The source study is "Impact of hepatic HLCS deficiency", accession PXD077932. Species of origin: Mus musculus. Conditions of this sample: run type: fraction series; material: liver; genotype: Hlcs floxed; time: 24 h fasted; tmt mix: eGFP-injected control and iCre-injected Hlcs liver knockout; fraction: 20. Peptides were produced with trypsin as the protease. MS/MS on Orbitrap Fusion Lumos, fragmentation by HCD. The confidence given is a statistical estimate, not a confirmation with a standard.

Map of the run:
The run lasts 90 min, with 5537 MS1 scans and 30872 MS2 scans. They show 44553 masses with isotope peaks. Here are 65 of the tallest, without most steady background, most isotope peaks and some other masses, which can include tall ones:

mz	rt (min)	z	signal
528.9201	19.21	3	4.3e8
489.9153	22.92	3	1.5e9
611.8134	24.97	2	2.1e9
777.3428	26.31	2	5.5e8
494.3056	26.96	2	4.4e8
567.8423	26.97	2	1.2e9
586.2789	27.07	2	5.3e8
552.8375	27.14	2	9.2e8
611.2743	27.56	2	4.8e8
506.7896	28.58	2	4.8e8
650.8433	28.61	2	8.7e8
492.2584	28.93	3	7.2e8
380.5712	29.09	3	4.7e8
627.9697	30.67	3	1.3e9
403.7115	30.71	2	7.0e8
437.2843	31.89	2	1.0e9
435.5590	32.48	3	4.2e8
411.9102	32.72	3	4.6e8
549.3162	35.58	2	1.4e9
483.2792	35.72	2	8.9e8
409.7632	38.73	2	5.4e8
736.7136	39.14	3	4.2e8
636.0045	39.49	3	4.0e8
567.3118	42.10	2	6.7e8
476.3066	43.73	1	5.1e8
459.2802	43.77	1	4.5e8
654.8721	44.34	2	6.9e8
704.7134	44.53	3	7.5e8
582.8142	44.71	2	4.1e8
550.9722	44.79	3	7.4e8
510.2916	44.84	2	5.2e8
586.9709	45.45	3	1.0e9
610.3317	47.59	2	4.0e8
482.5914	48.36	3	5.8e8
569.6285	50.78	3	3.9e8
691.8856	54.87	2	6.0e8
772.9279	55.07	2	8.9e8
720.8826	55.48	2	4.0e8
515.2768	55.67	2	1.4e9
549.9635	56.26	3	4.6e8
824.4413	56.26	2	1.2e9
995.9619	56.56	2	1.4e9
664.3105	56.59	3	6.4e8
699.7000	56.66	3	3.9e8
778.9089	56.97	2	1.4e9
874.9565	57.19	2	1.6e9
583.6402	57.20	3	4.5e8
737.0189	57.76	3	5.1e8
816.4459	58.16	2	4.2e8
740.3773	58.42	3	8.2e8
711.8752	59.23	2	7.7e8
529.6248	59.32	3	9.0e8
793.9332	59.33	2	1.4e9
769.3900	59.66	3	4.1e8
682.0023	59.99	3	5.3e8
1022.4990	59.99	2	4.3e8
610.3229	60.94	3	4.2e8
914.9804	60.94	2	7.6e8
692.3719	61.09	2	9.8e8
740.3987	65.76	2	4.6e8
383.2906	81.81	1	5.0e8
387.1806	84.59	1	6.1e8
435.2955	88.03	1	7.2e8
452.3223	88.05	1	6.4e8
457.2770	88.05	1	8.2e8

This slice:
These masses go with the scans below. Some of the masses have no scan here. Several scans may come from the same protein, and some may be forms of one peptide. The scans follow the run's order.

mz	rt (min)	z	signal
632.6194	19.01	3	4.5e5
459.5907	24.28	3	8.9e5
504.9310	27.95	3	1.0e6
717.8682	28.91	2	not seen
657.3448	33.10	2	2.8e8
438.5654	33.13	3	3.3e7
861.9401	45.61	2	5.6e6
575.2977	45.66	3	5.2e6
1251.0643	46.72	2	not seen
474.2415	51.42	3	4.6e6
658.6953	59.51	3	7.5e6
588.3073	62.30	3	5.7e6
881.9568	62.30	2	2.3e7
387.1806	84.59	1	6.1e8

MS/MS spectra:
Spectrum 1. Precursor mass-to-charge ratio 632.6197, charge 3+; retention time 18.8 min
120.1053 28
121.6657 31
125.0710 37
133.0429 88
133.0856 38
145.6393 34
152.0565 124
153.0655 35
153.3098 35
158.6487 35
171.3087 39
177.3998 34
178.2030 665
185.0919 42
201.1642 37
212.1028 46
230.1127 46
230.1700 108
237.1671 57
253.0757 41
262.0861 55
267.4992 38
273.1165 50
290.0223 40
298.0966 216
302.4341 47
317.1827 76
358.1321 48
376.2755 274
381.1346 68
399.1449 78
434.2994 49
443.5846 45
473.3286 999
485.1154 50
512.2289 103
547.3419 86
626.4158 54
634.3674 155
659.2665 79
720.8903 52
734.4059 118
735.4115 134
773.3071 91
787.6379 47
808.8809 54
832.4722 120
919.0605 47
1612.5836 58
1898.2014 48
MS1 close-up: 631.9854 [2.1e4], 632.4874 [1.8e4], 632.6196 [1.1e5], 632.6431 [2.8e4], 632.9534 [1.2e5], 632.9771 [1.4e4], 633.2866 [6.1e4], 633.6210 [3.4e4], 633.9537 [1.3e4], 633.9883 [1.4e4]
Leading candidate: C(cam)HTIM(ox)NC(cam)TQTC(cam)PK(tmt)
Certainty: very high
Protein: Succinate dehydrogenase [ubiquinone] iron-sulfur subunit, mitochondrial (Sdhb, Q9CQA3)
Identified fragments: 376.2755: y(1), 473.3286: y(2), 237.1671: y(2)²⁺, 317.1827: y(3)²⁺, 734.4059: y(4), 298.0966: b(2), 399.1449: b(3), 512.2289: b(4), 659.2665: b(5), 773.3071: b(6), 381.1346: b(3)-H2O, 133.0429: a(1), 212.1028: internal-TQ-H2O, 230.1127: internal-TQ, 262.0861: internal-M(ox)N, 230.1700: intact tag

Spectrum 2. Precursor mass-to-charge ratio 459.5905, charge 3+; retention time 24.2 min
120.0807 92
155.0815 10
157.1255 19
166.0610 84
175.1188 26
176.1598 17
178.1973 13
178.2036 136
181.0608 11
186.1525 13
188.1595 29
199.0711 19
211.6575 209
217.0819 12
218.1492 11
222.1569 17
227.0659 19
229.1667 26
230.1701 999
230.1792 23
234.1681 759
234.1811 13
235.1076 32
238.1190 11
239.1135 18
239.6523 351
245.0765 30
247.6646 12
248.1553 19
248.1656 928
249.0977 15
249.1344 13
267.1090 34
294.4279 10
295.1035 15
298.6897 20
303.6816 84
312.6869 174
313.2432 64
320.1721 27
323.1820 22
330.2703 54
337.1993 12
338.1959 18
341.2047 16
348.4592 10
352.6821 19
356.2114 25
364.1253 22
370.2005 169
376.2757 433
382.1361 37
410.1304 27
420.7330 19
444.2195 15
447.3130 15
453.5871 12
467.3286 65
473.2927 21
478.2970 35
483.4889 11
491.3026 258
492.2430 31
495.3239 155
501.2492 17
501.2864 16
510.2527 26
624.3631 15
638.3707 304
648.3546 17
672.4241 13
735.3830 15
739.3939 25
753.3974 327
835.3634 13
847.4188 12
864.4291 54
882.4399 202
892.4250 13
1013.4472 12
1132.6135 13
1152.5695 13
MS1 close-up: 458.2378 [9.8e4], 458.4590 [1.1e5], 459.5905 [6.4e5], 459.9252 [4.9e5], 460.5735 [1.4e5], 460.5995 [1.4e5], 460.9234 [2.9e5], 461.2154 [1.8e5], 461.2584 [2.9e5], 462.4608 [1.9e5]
Leading candidate: K(tmt)HEDFDK(tmt)
Certainty: moderate
Other candidates: (tmt)-KHEDFDK(tmt) (very low)
Too few site-determining ions to place the modification firmly.
Protein: Spectrin alpha chain, non-erythrocytic 1 (Sptan1, P16546)
Identified fragments for the first candidate: 376.2757: y(1), 491.3026: y(2), 638.3707: y(3), 753.3974: y(4), 882.4399: y(5), 510.2527: y(6)²⁺, 495.3239: b(2), 248.1656: b(2)²⁺, 624.3631: b(3), 312.6869: b(3)²⁺, 739.3939: b(4), 370.2005: b(4)²⁺, 501.2492: b(6)²⁺, 473.2927: y(2)-H2O, 735.3830: y(4)-H2O, 864.4291: y(5)-H2O, 478.2970: b(2)-NH3, 239.6523: b(2)-NH3²⁺, 303.6816: b(3)-H2O²⁺, 492.2430: b(6)-H2O²⁺, 330.2703: a(1), 467.3286: a(2), 453.5871: p-H2O³⁺, 217.0819: internal-ED-CO, 227.0659: internal-ED-H2O, 239.1135: internal-HE-CO, 245.0765: internal-ED, 249.0977: internal-HE-H2O, 267.1090: internal-HE, 364.1253: internal-HED-H2O, 382.1361: internal-HED, 120.0807: immonium F, 230.1701: intact tag

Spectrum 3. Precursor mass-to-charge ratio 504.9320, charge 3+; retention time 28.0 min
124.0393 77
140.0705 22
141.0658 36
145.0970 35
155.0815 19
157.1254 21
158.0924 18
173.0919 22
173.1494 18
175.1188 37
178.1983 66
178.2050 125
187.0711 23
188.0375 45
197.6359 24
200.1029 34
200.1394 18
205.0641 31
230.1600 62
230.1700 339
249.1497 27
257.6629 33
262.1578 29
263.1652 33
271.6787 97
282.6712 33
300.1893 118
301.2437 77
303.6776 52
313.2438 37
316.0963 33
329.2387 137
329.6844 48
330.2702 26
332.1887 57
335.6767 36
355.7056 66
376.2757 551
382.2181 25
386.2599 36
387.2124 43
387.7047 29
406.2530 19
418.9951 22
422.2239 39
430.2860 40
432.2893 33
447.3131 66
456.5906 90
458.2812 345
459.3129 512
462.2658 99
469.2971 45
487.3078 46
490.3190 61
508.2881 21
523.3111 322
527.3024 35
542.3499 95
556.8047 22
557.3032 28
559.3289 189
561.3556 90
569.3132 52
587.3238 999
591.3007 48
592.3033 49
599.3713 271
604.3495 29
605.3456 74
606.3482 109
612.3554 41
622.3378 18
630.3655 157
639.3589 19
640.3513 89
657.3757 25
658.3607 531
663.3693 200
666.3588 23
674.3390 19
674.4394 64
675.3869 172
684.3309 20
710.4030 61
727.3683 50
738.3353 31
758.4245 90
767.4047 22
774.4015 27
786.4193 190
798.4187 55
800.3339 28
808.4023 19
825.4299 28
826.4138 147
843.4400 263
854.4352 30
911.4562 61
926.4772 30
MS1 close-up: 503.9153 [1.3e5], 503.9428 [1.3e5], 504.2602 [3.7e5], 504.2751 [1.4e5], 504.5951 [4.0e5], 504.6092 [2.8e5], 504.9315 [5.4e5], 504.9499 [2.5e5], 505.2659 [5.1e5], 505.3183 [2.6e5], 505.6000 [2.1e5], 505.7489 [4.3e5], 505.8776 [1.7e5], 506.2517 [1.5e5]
Leading candidate: (tmt)-VEEAQGM(ox)M(ox)K(tmt)
Certainty: very high
Protein: Luc7-like protein 3 (Luc7l3, Q5SUF2)
Identified fragments: 376.2757: y(1), 523.3111: y(2), 262.1578: y(2)²⁺, 335.6767: y(3)²⁺, 727.3683: y(4), 329.2387: b(1), 458.2812: b(2), 587.3238: b(3), 658.3607: b(4), 786.4193: b(5), 843.4400: b(6), 459.3129: y(2)-CH4SO, 230.1600: y(2)-CH4SO²⁺, 606.3482: y(3)-CH4SO, 303.6776: y(3)-CH4SO²⁺, 663.3693: y(4)-CH4SO, 569.3132: b(3)-H2O, 640.3513: b(4)-H2O, 825.4299: b(6)-H2O, 826.4138: b(6)-NH3, 926.4772: b(7)-CH4SO, 301.2437: a(1), 430.2860: a(2), 559.3289: a(3), 630.3655: a(4), 758.4245: a(5), 200.1029: internal-AQ, 205.0641: internal-GM(ox), 230.1700: intact tag

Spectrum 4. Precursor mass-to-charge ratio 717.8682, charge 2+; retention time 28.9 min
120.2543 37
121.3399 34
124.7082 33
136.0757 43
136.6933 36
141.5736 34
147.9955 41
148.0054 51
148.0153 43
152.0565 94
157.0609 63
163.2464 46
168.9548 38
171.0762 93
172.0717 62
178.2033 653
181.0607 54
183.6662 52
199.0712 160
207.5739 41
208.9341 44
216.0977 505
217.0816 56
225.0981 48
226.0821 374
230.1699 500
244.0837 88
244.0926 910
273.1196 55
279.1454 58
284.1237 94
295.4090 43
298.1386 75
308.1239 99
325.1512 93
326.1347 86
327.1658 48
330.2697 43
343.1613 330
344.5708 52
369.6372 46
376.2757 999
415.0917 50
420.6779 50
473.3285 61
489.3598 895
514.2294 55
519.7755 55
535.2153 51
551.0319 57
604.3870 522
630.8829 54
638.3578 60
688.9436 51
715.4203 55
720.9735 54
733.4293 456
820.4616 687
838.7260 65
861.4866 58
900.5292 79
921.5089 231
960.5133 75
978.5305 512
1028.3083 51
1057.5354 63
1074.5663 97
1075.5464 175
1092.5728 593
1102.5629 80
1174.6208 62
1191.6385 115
Leading candidate: NEVNGTSEDIK(tmt)
Certainty: very high
Protein: Luc7-like protein 3 (Luc7l3, Q5SUF2)
Identified fragments: 376.2757: y(1), 489.3598: y(2), 604.3870: y(3), 733.4293: y(4), 820.4616: y(5), 921.5089: y(6), 978.5305: y(7), 1092.5728: y(8), 1191.6385: y(9), 244.0926: b(2), 343.1613: b(3), 514.2294: b(5), 715.4203: y(4)-H2O, 960.5133: y(7)-H2O, 1074.5663: y(8)-H2O, 1075.5464: y(8)-NH3, 1174.6208: y(9)-NH3, 226.0821: b(2)-H2O, 325.1512: b(3)-H2O, 326.1347: b(3)-NH3, 216.0977: a(2), 172.0717: internal-NG, 199.0712: internal-SE-H2O, 217.0816: internal-SE, 273.1196: internal-NGT, 230.1699: intact tag

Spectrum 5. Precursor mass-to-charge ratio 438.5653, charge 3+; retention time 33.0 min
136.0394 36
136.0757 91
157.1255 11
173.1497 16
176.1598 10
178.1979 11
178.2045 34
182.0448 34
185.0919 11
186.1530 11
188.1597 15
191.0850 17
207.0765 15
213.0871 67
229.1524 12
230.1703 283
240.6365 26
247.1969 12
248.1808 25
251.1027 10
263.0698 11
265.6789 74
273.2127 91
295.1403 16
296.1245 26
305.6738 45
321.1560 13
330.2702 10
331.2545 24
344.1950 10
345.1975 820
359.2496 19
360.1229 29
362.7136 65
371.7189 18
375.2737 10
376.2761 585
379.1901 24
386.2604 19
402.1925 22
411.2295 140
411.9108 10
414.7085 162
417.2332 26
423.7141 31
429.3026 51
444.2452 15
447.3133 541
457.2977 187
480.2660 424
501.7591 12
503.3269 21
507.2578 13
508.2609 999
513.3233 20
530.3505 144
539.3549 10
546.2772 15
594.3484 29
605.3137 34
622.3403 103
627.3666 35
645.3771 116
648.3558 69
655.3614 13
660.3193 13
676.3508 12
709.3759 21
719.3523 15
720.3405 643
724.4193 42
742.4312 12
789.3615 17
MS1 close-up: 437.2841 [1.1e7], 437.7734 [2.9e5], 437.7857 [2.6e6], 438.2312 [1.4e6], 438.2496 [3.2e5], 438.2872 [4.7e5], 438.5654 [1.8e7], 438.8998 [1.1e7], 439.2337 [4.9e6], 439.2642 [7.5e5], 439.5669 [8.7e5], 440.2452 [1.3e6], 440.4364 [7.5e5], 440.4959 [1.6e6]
Leading candidate: (tmt)-DYPDM(ox)AK(tmt)
Certainty: very high
Protein: Sterol carrier protein 2 (Scp2, P32020)
Identified fragments: 376.2761: y(1), 447.3133: y(2), 594.3484: y(3), 709.3759: y(4), 345.1975: b(1), 508.2609: b(2), 605.3137: b(3), 720.3405: b(4), 359.2496: y(1)-NH3, 429.3026: y(2)-H2O, 530.3505: y(3)-CH4SO, 645.3771: y(4)-CH4SO, 742.4312: y(5)-CH4SO, 480.2660: a(2), 417.2332: p-CH4SO³⁺, 185.0919: internal-PD-CO, 213.0871: internal-PD, 263.0698: internal-DM(ox), 360.1229: internal-PDM(ox), 136.0757: immonium Y, 230.1703: intact tag

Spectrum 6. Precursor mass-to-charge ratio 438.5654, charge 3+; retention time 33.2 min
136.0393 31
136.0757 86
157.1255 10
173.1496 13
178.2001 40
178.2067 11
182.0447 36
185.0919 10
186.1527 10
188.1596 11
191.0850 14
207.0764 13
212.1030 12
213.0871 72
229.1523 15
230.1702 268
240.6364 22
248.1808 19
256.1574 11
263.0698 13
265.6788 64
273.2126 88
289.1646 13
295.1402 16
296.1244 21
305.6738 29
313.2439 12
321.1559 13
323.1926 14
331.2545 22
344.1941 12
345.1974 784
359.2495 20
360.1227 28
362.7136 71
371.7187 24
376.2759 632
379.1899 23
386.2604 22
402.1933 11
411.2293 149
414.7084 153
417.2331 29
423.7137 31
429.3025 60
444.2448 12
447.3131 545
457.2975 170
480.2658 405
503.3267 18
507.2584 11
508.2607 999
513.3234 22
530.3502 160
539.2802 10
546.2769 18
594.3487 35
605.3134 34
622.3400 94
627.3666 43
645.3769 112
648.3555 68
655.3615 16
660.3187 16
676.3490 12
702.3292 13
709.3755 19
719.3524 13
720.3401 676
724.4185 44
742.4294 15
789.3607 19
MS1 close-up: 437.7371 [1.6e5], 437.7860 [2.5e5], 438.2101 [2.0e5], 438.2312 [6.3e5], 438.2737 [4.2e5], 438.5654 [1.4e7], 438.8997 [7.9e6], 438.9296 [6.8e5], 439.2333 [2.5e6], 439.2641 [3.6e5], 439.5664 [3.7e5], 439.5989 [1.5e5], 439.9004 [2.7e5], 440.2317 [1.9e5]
The same precursor as scan 5 and at about the same time. Recurring here: that scan's b(1), b(2), b(3), b(4), y(1), y(2), y(3) and y(4).
Leading candidate: (tmt)-DYPDM(ox)AK(tmt)
Certainty: very high
Protein: Sterol carrier protein 2 (Scp2, P32020)
Identified fragments: 376.2759: y(1), 447.3131: y(2), 594.3487: y(3), 709.3755: y(4), 345.1974: b(1), 508.2607: b(2), 605.3134: b(3), 720.3401: b(4), 359.2495: y(1)-NH3, 429.3025: y(2)-H2O, 530.3502: y(3)-CH4SO, 289.1646: y(3)-NH3²⁺, 645.3769: y(4)-CH4SO, 742.4294: y(5)-CH4SO, 702.3292: b(4)-H2O, 480.2658: a(2), 417.2331: p-CH4SO³⁺, 185.0919: internal-PD-CO, 213.0871: internal-PD, 263.0698: internal-DM(ox), 360.1227: internal-PDM(ox), 136.0757: immonium Y, 230.1702: intact tag

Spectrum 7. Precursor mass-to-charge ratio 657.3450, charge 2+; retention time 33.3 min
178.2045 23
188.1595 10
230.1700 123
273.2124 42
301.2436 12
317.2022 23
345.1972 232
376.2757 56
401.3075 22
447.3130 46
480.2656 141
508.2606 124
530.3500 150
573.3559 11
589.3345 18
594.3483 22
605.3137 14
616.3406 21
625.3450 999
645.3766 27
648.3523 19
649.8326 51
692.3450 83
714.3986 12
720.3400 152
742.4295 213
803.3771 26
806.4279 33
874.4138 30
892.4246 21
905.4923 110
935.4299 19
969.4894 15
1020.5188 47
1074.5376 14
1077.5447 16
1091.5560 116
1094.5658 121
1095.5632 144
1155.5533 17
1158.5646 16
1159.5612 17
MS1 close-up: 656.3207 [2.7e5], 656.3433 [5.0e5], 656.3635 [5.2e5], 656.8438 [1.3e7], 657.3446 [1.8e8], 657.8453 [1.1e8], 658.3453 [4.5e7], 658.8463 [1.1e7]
The same neutral mass as scan 6, in a different charge state and at about the same time. Shared peaks include scan 6's b(1), b(2), b(3), b(4), y(1), y(2) and y(3).
Leading candidate: (tmt)-DYPDM(ox)AK(tmt)
Certainty: very high
Protein: Sterol carrier protein 2 (Scp2, P32020)
Identified fragments: 376.2757: y(1), 447.3130: y(2), 594.3483: y(3), 806.4279: y(5), 969.4894: y(6), 345.1972: b(1), 508.2606: b(2), 605.3137: b(3), 720.3400: b(4), 530.3500: y(3)-CH4SO, 645.3766: y(4)-CH4SO, 692.3450: y(4)-NH3, 742.4295: y(5)-CH4SO, 905.4923: y(6)-CH4SO, 803.3771: b(5)-CH4SO, 874.4138: b(6)-CH4SO, 317.2022: a(1), 480.2656: a(2), 625.3450: p-CH4SO²⁺, 230.1700: intact tag

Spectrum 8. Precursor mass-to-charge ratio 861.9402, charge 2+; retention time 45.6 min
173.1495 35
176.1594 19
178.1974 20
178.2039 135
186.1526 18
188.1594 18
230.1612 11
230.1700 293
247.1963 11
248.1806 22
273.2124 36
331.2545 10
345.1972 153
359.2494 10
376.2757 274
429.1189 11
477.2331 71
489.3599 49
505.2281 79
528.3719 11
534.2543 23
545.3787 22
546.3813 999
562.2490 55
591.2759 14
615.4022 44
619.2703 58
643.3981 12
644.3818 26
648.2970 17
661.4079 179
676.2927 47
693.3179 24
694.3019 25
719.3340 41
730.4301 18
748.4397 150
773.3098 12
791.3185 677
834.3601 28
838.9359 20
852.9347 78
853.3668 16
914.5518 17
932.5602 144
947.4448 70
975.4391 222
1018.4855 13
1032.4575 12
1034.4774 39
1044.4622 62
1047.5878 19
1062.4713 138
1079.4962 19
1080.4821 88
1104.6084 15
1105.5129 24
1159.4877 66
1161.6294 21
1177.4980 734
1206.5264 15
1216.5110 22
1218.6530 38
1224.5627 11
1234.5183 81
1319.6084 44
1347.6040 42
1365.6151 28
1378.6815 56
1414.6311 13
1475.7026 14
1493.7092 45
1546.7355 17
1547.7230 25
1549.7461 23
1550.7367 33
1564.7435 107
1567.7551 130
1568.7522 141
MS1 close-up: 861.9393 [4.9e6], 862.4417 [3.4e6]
Leading candidate: (tmt)-DC(cam)GGGDALSN(deam)GIK(tmt)
Certainty: very high
Protein: Oxysterol-binding protein-related protein 1 (Osbpl1a, Q91XL9)
Identified fragments: 376.2757: y(1), 489.3599: y(2), 546.3813: y(3), 661.4079: y(4), 748.4397: y(5), 932.5602: y(7), 1047.5878: y(8), 1104.6084: y(9), 1161.6294: y(10), 1218.6530: y(11), 1378.6815: y(12), 345.1972: b(1), 505.2281: b(2), 562.2490: b(3), 619.2703: b(4), 676.2927: b(5), 791.3185: b(6), 975.4391: b(8), 1062.4713: b(9), 1177.4980: b(10), 1234.5183: b(11), 1347.6040: b(12), 359.2494: y(1)-NH3, 528.3719: y(3)-H2O, 643.3981: y(4)-H2O, 644.3818: y(4)-NH3, 730.4301: y(5)-H2O, 914.5518: y(7)-H2O, 773.3098: b(6)-H2O, 1044.4622: b(9)-H2O, 1159.4877: b(10)-H2O, 1216.5110: b(11)-H2O, 477.2331: a(2), 534.2543: a(3), 591.2759: a(4), 648.2970: a(5), 947.4448: a(8), 1034.4774: a(9), 1206.5264: a(11), 1319.6084: a(12), 852.9347: p-H2O²⁺, 230.1700: intact tag

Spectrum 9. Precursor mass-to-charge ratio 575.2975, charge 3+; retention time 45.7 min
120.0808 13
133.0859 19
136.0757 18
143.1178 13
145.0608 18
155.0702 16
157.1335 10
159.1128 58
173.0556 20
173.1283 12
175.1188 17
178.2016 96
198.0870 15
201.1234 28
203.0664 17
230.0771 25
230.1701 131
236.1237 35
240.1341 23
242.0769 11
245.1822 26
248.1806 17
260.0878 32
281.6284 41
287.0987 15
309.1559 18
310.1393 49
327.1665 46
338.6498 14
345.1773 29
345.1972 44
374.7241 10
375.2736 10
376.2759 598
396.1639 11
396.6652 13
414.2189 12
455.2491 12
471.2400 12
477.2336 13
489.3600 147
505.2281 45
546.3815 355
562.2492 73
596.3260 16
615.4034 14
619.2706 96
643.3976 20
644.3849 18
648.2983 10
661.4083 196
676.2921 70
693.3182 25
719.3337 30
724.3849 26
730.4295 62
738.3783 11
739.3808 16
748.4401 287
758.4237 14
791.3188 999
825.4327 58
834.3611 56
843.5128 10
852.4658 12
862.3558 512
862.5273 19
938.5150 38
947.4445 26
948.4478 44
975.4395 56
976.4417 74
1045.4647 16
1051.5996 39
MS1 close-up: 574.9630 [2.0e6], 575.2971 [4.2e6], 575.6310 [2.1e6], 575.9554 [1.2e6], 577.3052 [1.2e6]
Leading candidate: (tmt)-DC(cam)GGGDALSN(deam)GIK(tmt) selected as M+1
Certainty: high
Protein: Oxysterol-binding protein-related protein 1 (Osbpl1a, Q91XL9)
Identified fragments: 376.2759: y(1), 489.3600: y(2), 245.1822: y(2)²⁺, 546.3815: y(3), 661.4083: y(4), 748.4401: y(5), 374.7241: y(5)²⁺, 345.1972: b(1), 505.2281: b(2), 562.2492: b(3), 619.2706: b(4), 676.2921: b(5), 791.3188: b(6), 862.3558: b(7), 975.4395: b(8), 643.3976: y(4)-H2O, 644.3849: y(4)-NH3, 730.4295: y(5)-H2O, 843.5128: y(6)-H2O, 477.2336: a(2), 648.2983: a(5), 834.3611: a(7), 947.4445: a(8), 145.0608: internal-GD-CO, 173.0556: internal-GD, 173.1283: internal-LS-CO, 201.1234: internal-LS, 203.0664: internal-SN(deam), 230.0771: internal-GGD, 242.0769: internal-SN(deam)G-H2O, 260.0878: internal-SN(deam)G, 287.0987: internal-GGGD, 230.1701: intact tag, 948.4478: a(8) 13C, 976.4417: b(8) 13C

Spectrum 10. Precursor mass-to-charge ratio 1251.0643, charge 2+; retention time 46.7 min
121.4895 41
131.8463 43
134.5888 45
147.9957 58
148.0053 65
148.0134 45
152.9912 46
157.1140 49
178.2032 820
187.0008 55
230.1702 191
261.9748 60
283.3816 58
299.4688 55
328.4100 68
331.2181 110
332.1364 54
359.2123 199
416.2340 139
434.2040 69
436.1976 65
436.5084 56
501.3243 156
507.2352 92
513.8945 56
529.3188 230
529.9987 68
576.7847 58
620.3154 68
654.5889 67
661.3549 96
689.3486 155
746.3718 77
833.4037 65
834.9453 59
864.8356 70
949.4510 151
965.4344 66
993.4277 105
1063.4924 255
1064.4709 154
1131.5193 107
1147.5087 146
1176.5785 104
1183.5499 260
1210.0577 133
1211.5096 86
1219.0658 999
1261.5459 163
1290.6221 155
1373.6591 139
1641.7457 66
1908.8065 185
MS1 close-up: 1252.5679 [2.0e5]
Leading candidate: (tmt)-EGIC(cam)GSC(cam)AM(ox)NINGGNTLAC(cam)TR
Certainty: very high
Protein: Succinate dehydrogenase [ubiquinone] iron-sulfur subunit, mitochondrial (Sdhb, Q9CQA3)
Identified fragments: 436.1976: y(3), 507.2352: y(4), 620.3154: y(5), 949.4510: y(9), 1063.4924: y(10), 1176.5785: y(11), 1290.6221: y(12), 359.2123: b(1), 416.2340: b(2), 529.3188: b(3), 689.3486: b(4), 746.3718: b(5), 833.4037: b(6), 993.4277: b(7), 1064.4709: b(8), 1211.5096: b(9), 1373.6591: y(13)-CH4SO, 1908.8065: y(18)-CH4SO, 1147.5087: b(9)-CH4SO, 1261.5459: b(10)-CH4SO, 331.2181: a(1), 501.3243: a(3), 661.3549: a(4), 965.4344: a(7), 1219.0658: p-CH4SO²⁺, 230.1702: intact tag

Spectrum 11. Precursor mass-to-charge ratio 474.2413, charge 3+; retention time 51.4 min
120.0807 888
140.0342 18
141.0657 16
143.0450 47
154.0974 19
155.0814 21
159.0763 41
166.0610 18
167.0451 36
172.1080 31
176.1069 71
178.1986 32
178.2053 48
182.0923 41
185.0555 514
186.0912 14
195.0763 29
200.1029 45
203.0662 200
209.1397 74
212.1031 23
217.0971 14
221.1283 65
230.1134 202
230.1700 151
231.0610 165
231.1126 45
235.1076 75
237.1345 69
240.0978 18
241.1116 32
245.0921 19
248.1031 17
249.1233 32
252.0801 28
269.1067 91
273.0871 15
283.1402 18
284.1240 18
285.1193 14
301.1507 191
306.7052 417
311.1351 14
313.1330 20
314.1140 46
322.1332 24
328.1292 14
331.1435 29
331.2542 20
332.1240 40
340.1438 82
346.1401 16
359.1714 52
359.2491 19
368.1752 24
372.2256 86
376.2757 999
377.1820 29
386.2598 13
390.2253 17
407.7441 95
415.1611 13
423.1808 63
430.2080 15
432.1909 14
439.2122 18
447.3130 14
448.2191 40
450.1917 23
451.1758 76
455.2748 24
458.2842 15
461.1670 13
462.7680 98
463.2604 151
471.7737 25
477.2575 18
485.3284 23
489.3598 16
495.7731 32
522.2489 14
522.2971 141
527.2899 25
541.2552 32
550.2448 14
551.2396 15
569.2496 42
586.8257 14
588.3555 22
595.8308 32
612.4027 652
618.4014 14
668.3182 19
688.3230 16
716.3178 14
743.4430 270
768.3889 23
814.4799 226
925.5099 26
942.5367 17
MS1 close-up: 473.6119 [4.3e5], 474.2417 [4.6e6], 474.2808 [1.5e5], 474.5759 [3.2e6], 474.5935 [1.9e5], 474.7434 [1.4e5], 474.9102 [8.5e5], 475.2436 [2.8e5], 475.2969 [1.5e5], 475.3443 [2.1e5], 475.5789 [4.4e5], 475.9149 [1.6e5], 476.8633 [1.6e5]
Leading candidate: DDFTQAMHVK(tmt)
Certainty: very high
Protein: Leucine-rich PPR motif-containing protein, mitochondrial (Lrpprc, Q6PB66)
Identified fragments: 376.2757: y(1), 612.4027: y(3), 306.7052: y(3)²⁺, 743.4430: y(4), 372.2256: y(4)²⁺, 814.4799: y(5), 407.7441: y(5)²⁺, 942.5367: y(6), 471.7737: y(6)²⁺, 522.2971: y(7)²⁺, 595.8308: y(8)²⁺, 231.0610: b(2), 359.2491: y(1)-NH3, 925.5099: y(6)-NH3, 463.2604: y(6)-NH3²⁺, 586.8257: y(8)-H2O²⁺, 461.1670: b(4)-H2O, 203.0662: a(2), 172.1080: internal-QA-CO, 200.1029: internal-QA, 209.1397: internal-HV-CO, 212.1031: internal-TQ-H2O, 221.1283: internal-FT-CO, 230.1134: internal-TQ, 231.1126: internal-FT-H2O, 237.1345: internal-HV, 241.1116: internal-MH-CO, 249.1233: internal-FT, 269.1067: internal-MH, 283.1402: internal-TQA-H2O, 301.1507: internal-TQA, 331.1435: internal-QAM, 340.1438: internal-AMH, 359.1714: internal-FTQ-H2O, 368.1752: internal-MHV, 377.1820: internal-FTQ, 432.1909: internal-TQAM, 439.2122: internal-AMHV, 448.2191: internal-FTQA, 120.0807: immonium F, 230.1700: intact tag

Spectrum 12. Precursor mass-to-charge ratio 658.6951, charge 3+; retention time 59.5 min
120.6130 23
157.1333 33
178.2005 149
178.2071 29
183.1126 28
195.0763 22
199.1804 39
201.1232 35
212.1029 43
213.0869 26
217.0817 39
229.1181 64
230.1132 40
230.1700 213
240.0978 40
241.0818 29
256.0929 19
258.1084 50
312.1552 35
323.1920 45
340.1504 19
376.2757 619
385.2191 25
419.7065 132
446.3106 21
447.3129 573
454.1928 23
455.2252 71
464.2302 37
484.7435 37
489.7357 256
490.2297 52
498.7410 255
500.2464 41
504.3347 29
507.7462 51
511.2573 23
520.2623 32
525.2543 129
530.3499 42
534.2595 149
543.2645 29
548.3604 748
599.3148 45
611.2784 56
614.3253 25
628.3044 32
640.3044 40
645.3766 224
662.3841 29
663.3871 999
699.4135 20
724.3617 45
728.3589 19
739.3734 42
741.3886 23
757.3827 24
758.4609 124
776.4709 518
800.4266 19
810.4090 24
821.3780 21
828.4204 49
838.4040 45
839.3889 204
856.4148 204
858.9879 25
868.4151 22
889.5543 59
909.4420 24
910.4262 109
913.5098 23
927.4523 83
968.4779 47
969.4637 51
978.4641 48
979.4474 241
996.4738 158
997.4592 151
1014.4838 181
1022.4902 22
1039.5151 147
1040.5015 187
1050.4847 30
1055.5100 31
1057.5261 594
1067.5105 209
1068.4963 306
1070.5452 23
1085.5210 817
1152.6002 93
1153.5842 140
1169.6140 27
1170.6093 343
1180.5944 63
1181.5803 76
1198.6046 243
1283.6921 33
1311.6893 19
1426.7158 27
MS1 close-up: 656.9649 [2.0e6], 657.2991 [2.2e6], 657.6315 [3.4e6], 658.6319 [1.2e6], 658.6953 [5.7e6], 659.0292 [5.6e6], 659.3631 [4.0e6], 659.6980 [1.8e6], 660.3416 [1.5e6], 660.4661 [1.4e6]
Leading candidate: QEVDRLDASAILDTAK(tmt)
Certainty: very high
Protein: Leucine-rich PPR motif-containing protein, mitochondrial (Lrpprc, Q6PB66)
Identified fragments: 376.2757: y(1), 447.3129: y(2), 548.3604: y(3), 663.3871: y(4), 776.4709: y(5), 889.5543: y(6), 858.9879: y(14)²⁺, 258.1084: b(2), 628.3044: b(5), 741.3886: b(6), 856.4148: b(7), 927.4523: b(8), 464.2302: b(8)²⁺, 1014.4838: b(9), 507.7462: b(9)²⁺, 1085.5210: b(10), 543.2645: b(10)²⁺, 1198.6046: b(11), 1311.6893: b(12), 1426.7158: b(13), 530.3499: y(3)-H2O, 645.3766: y(4)-H2O, 323.1920: y(4)-H2O²⁺, 758.4609: y(5)-H2O, 240.0978: b(2)-H2O, 241.0818: b(2)-NH3, 340.1504: b(3)-NH3, 454.1928: b(4)-H2O, 611.2784: b(5)-NH3, 724.3617: b(6)-NH3, 838.4040: b(7)-H2O, 839.3889: b(7)-NH3, 419.7065: b(7)-H2O²⁺, 909.4420: b(8)-H2O, 910.4262: b(8)-NH3, 455.2252: b(8)-H2O²⁺, 996.4738: b(9)-H2O, 997.4592: b(9)-NH3, 498.7410: b(9)-H2O²⁺, 1067.5105: b(10)-H2O, 1068.4963: b(10)-NH3, 534.2595: b(10)-H2O²⁺, 1180.5944: b(11)-H2O, 1181.5803: b(11)-NH3, 230.1132: a(2), 828.4204: a(7), 1057.5261: a(10), 1170.6093: a(11), 1283.6921: a(12), 201.1232: internal-EV-CO, 217.0817: internal-DT, 229.1181: internal-EV, 385.2191: internal-DRL, 500.2464: internal-EVDR, 230.1700: intact tag

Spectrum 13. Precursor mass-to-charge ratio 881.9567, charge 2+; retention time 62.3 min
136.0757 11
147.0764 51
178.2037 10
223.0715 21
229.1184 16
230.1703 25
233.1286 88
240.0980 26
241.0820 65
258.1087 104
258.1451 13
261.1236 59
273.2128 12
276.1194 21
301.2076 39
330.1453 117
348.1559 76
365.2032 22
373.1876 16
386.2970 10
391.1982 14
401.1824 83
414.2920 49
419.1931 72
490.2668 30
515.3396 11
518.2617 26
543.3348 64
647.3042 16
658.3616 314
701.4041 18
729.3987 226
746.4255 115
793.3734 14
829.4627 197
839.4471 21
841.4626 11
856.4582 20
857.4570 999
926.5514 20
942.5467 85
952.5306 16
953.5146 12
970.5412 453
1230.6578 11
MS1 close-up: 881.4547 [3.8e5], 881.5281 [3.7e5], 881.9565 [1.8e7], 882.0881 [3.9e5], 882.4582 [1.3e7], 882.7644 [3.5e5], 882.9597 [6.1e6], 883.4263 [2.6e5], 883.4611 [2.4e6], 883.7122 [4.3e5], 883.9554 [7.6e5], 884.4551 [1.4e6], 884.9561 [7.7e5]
Leading candidate: (tmt)-ALEDAQIPYSAVEQ
Certainty: very high
Protein: Sterol carrier protein 2 (Scp2, P32020)
Identified fragments: 147.0764: y(1), 276.1194: y(2), 793.3734: y(7), 301.2076: b(1), 414.2920: b(2), 543.3348: b(3), 658.3616: b(4), 729.3987: b(5), 857.4570: b(6), 970.5412: b(7), 1230.6578: b(9), 258.1087: y(2)-H2O, 839.4471: b(6)-H2O, 952.5306: b(7)-H2O, 953.5146: b(7)-NH3, 273.2128: a(1), 386.2970: a(2), 515.3396: a(3), 701.4041: a(5), 829.4627: a(6), 942.5467: a(7), 229.1184: internal-VE, 233.1286: internal-PY-CO, 258.1451: internal-SAV, 261.1236: internal-PY, 330.1453: internal-PYS-H2O, 348.1559: internal-PYS, 419.1931: internal-PYSA, 518.2617: internal-PYSAV, 647.3042: internal-PYSAVE, 136.0757: immonium Y, 230.1703: intact tag

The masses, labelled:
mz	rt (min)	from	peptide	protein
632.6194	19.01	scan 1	C(cam)HTIM(ox)NC(cam)TQTC(cam)PK(tmt)	Sdhb
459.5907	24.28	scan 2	K(tmt)HEDFDK(tmt) (site uncertain)	Sptan1
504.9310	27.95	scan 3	(tmt)-VEEAQGM(ox)M(ox)K(tmt)	Luc7l3
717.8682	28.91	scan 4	NEVNGTSEDIK(tmt)	Luc7l3
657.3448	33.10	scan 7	(tmt)-DYPDM(ox)AK(tmt)	Scp2
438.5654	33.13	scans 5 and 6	(tmt)-DYPDM(ox)AK(tmt)	Scp2
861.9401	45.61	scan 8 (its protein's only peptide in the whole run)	(tmt)-DC(cam)GGGDALSN(deam)GIK(tmt)	Osbpl1a (rests on one peptide)
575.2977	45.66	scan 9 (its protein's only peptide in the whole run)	(tmt)-DC(cam)GGGDALSN(deam)GIK(tmt) selected as M+1	Osbpl1a (rests on one peptide)
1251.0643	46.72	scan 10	(tmt)-EGIC(cam)GSC(cam)AM(ox)NINGGNTLAC(cam)TR	Sdhb
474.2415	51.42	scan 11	DDFTQAMHVK(tmt)	Lrpprc
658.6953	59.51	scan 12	QEVDRLDASAILDTAK(tmt)	Lrpprc
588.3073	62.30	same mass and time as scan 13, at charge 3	(tmt)-ALEDAQIPYSAVEQ	Scp2
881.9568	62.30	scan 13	(tmt)-ALEDAQIPYSAVEQ	Scp2
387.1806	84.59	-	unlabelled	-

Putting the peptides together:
- Scans 1 and 10: 2 peptides of Succinate dehydrogenase [ubiquinone] iron-sulfur subunit, mitochondrial (Sdhb, Q9CQA3). These scans cover residues 97-117 and 245-257 of its 282 residues.
- Scans 3 and 4: 2 peptides of Luc7-like protein 3 (Luc7l3, Q5SUF2). These scans cover residues 152-160 and 414-424 of its 432 residues.
- Scans 5, 6, 7 and 13: 2 peptides of Sterol carrier protein 2 (Scp2, P32020). These scans cover residues 34-40 and 46-59 of its 547 residues.
- Scans 11 and 12: 2 peptides of Leucine-rich PPR motif-containing protein, mitochondrial (Lrpprc, Q6PB66). These scans cover residues 734-749 and 1080-1089 of its 1392 residues.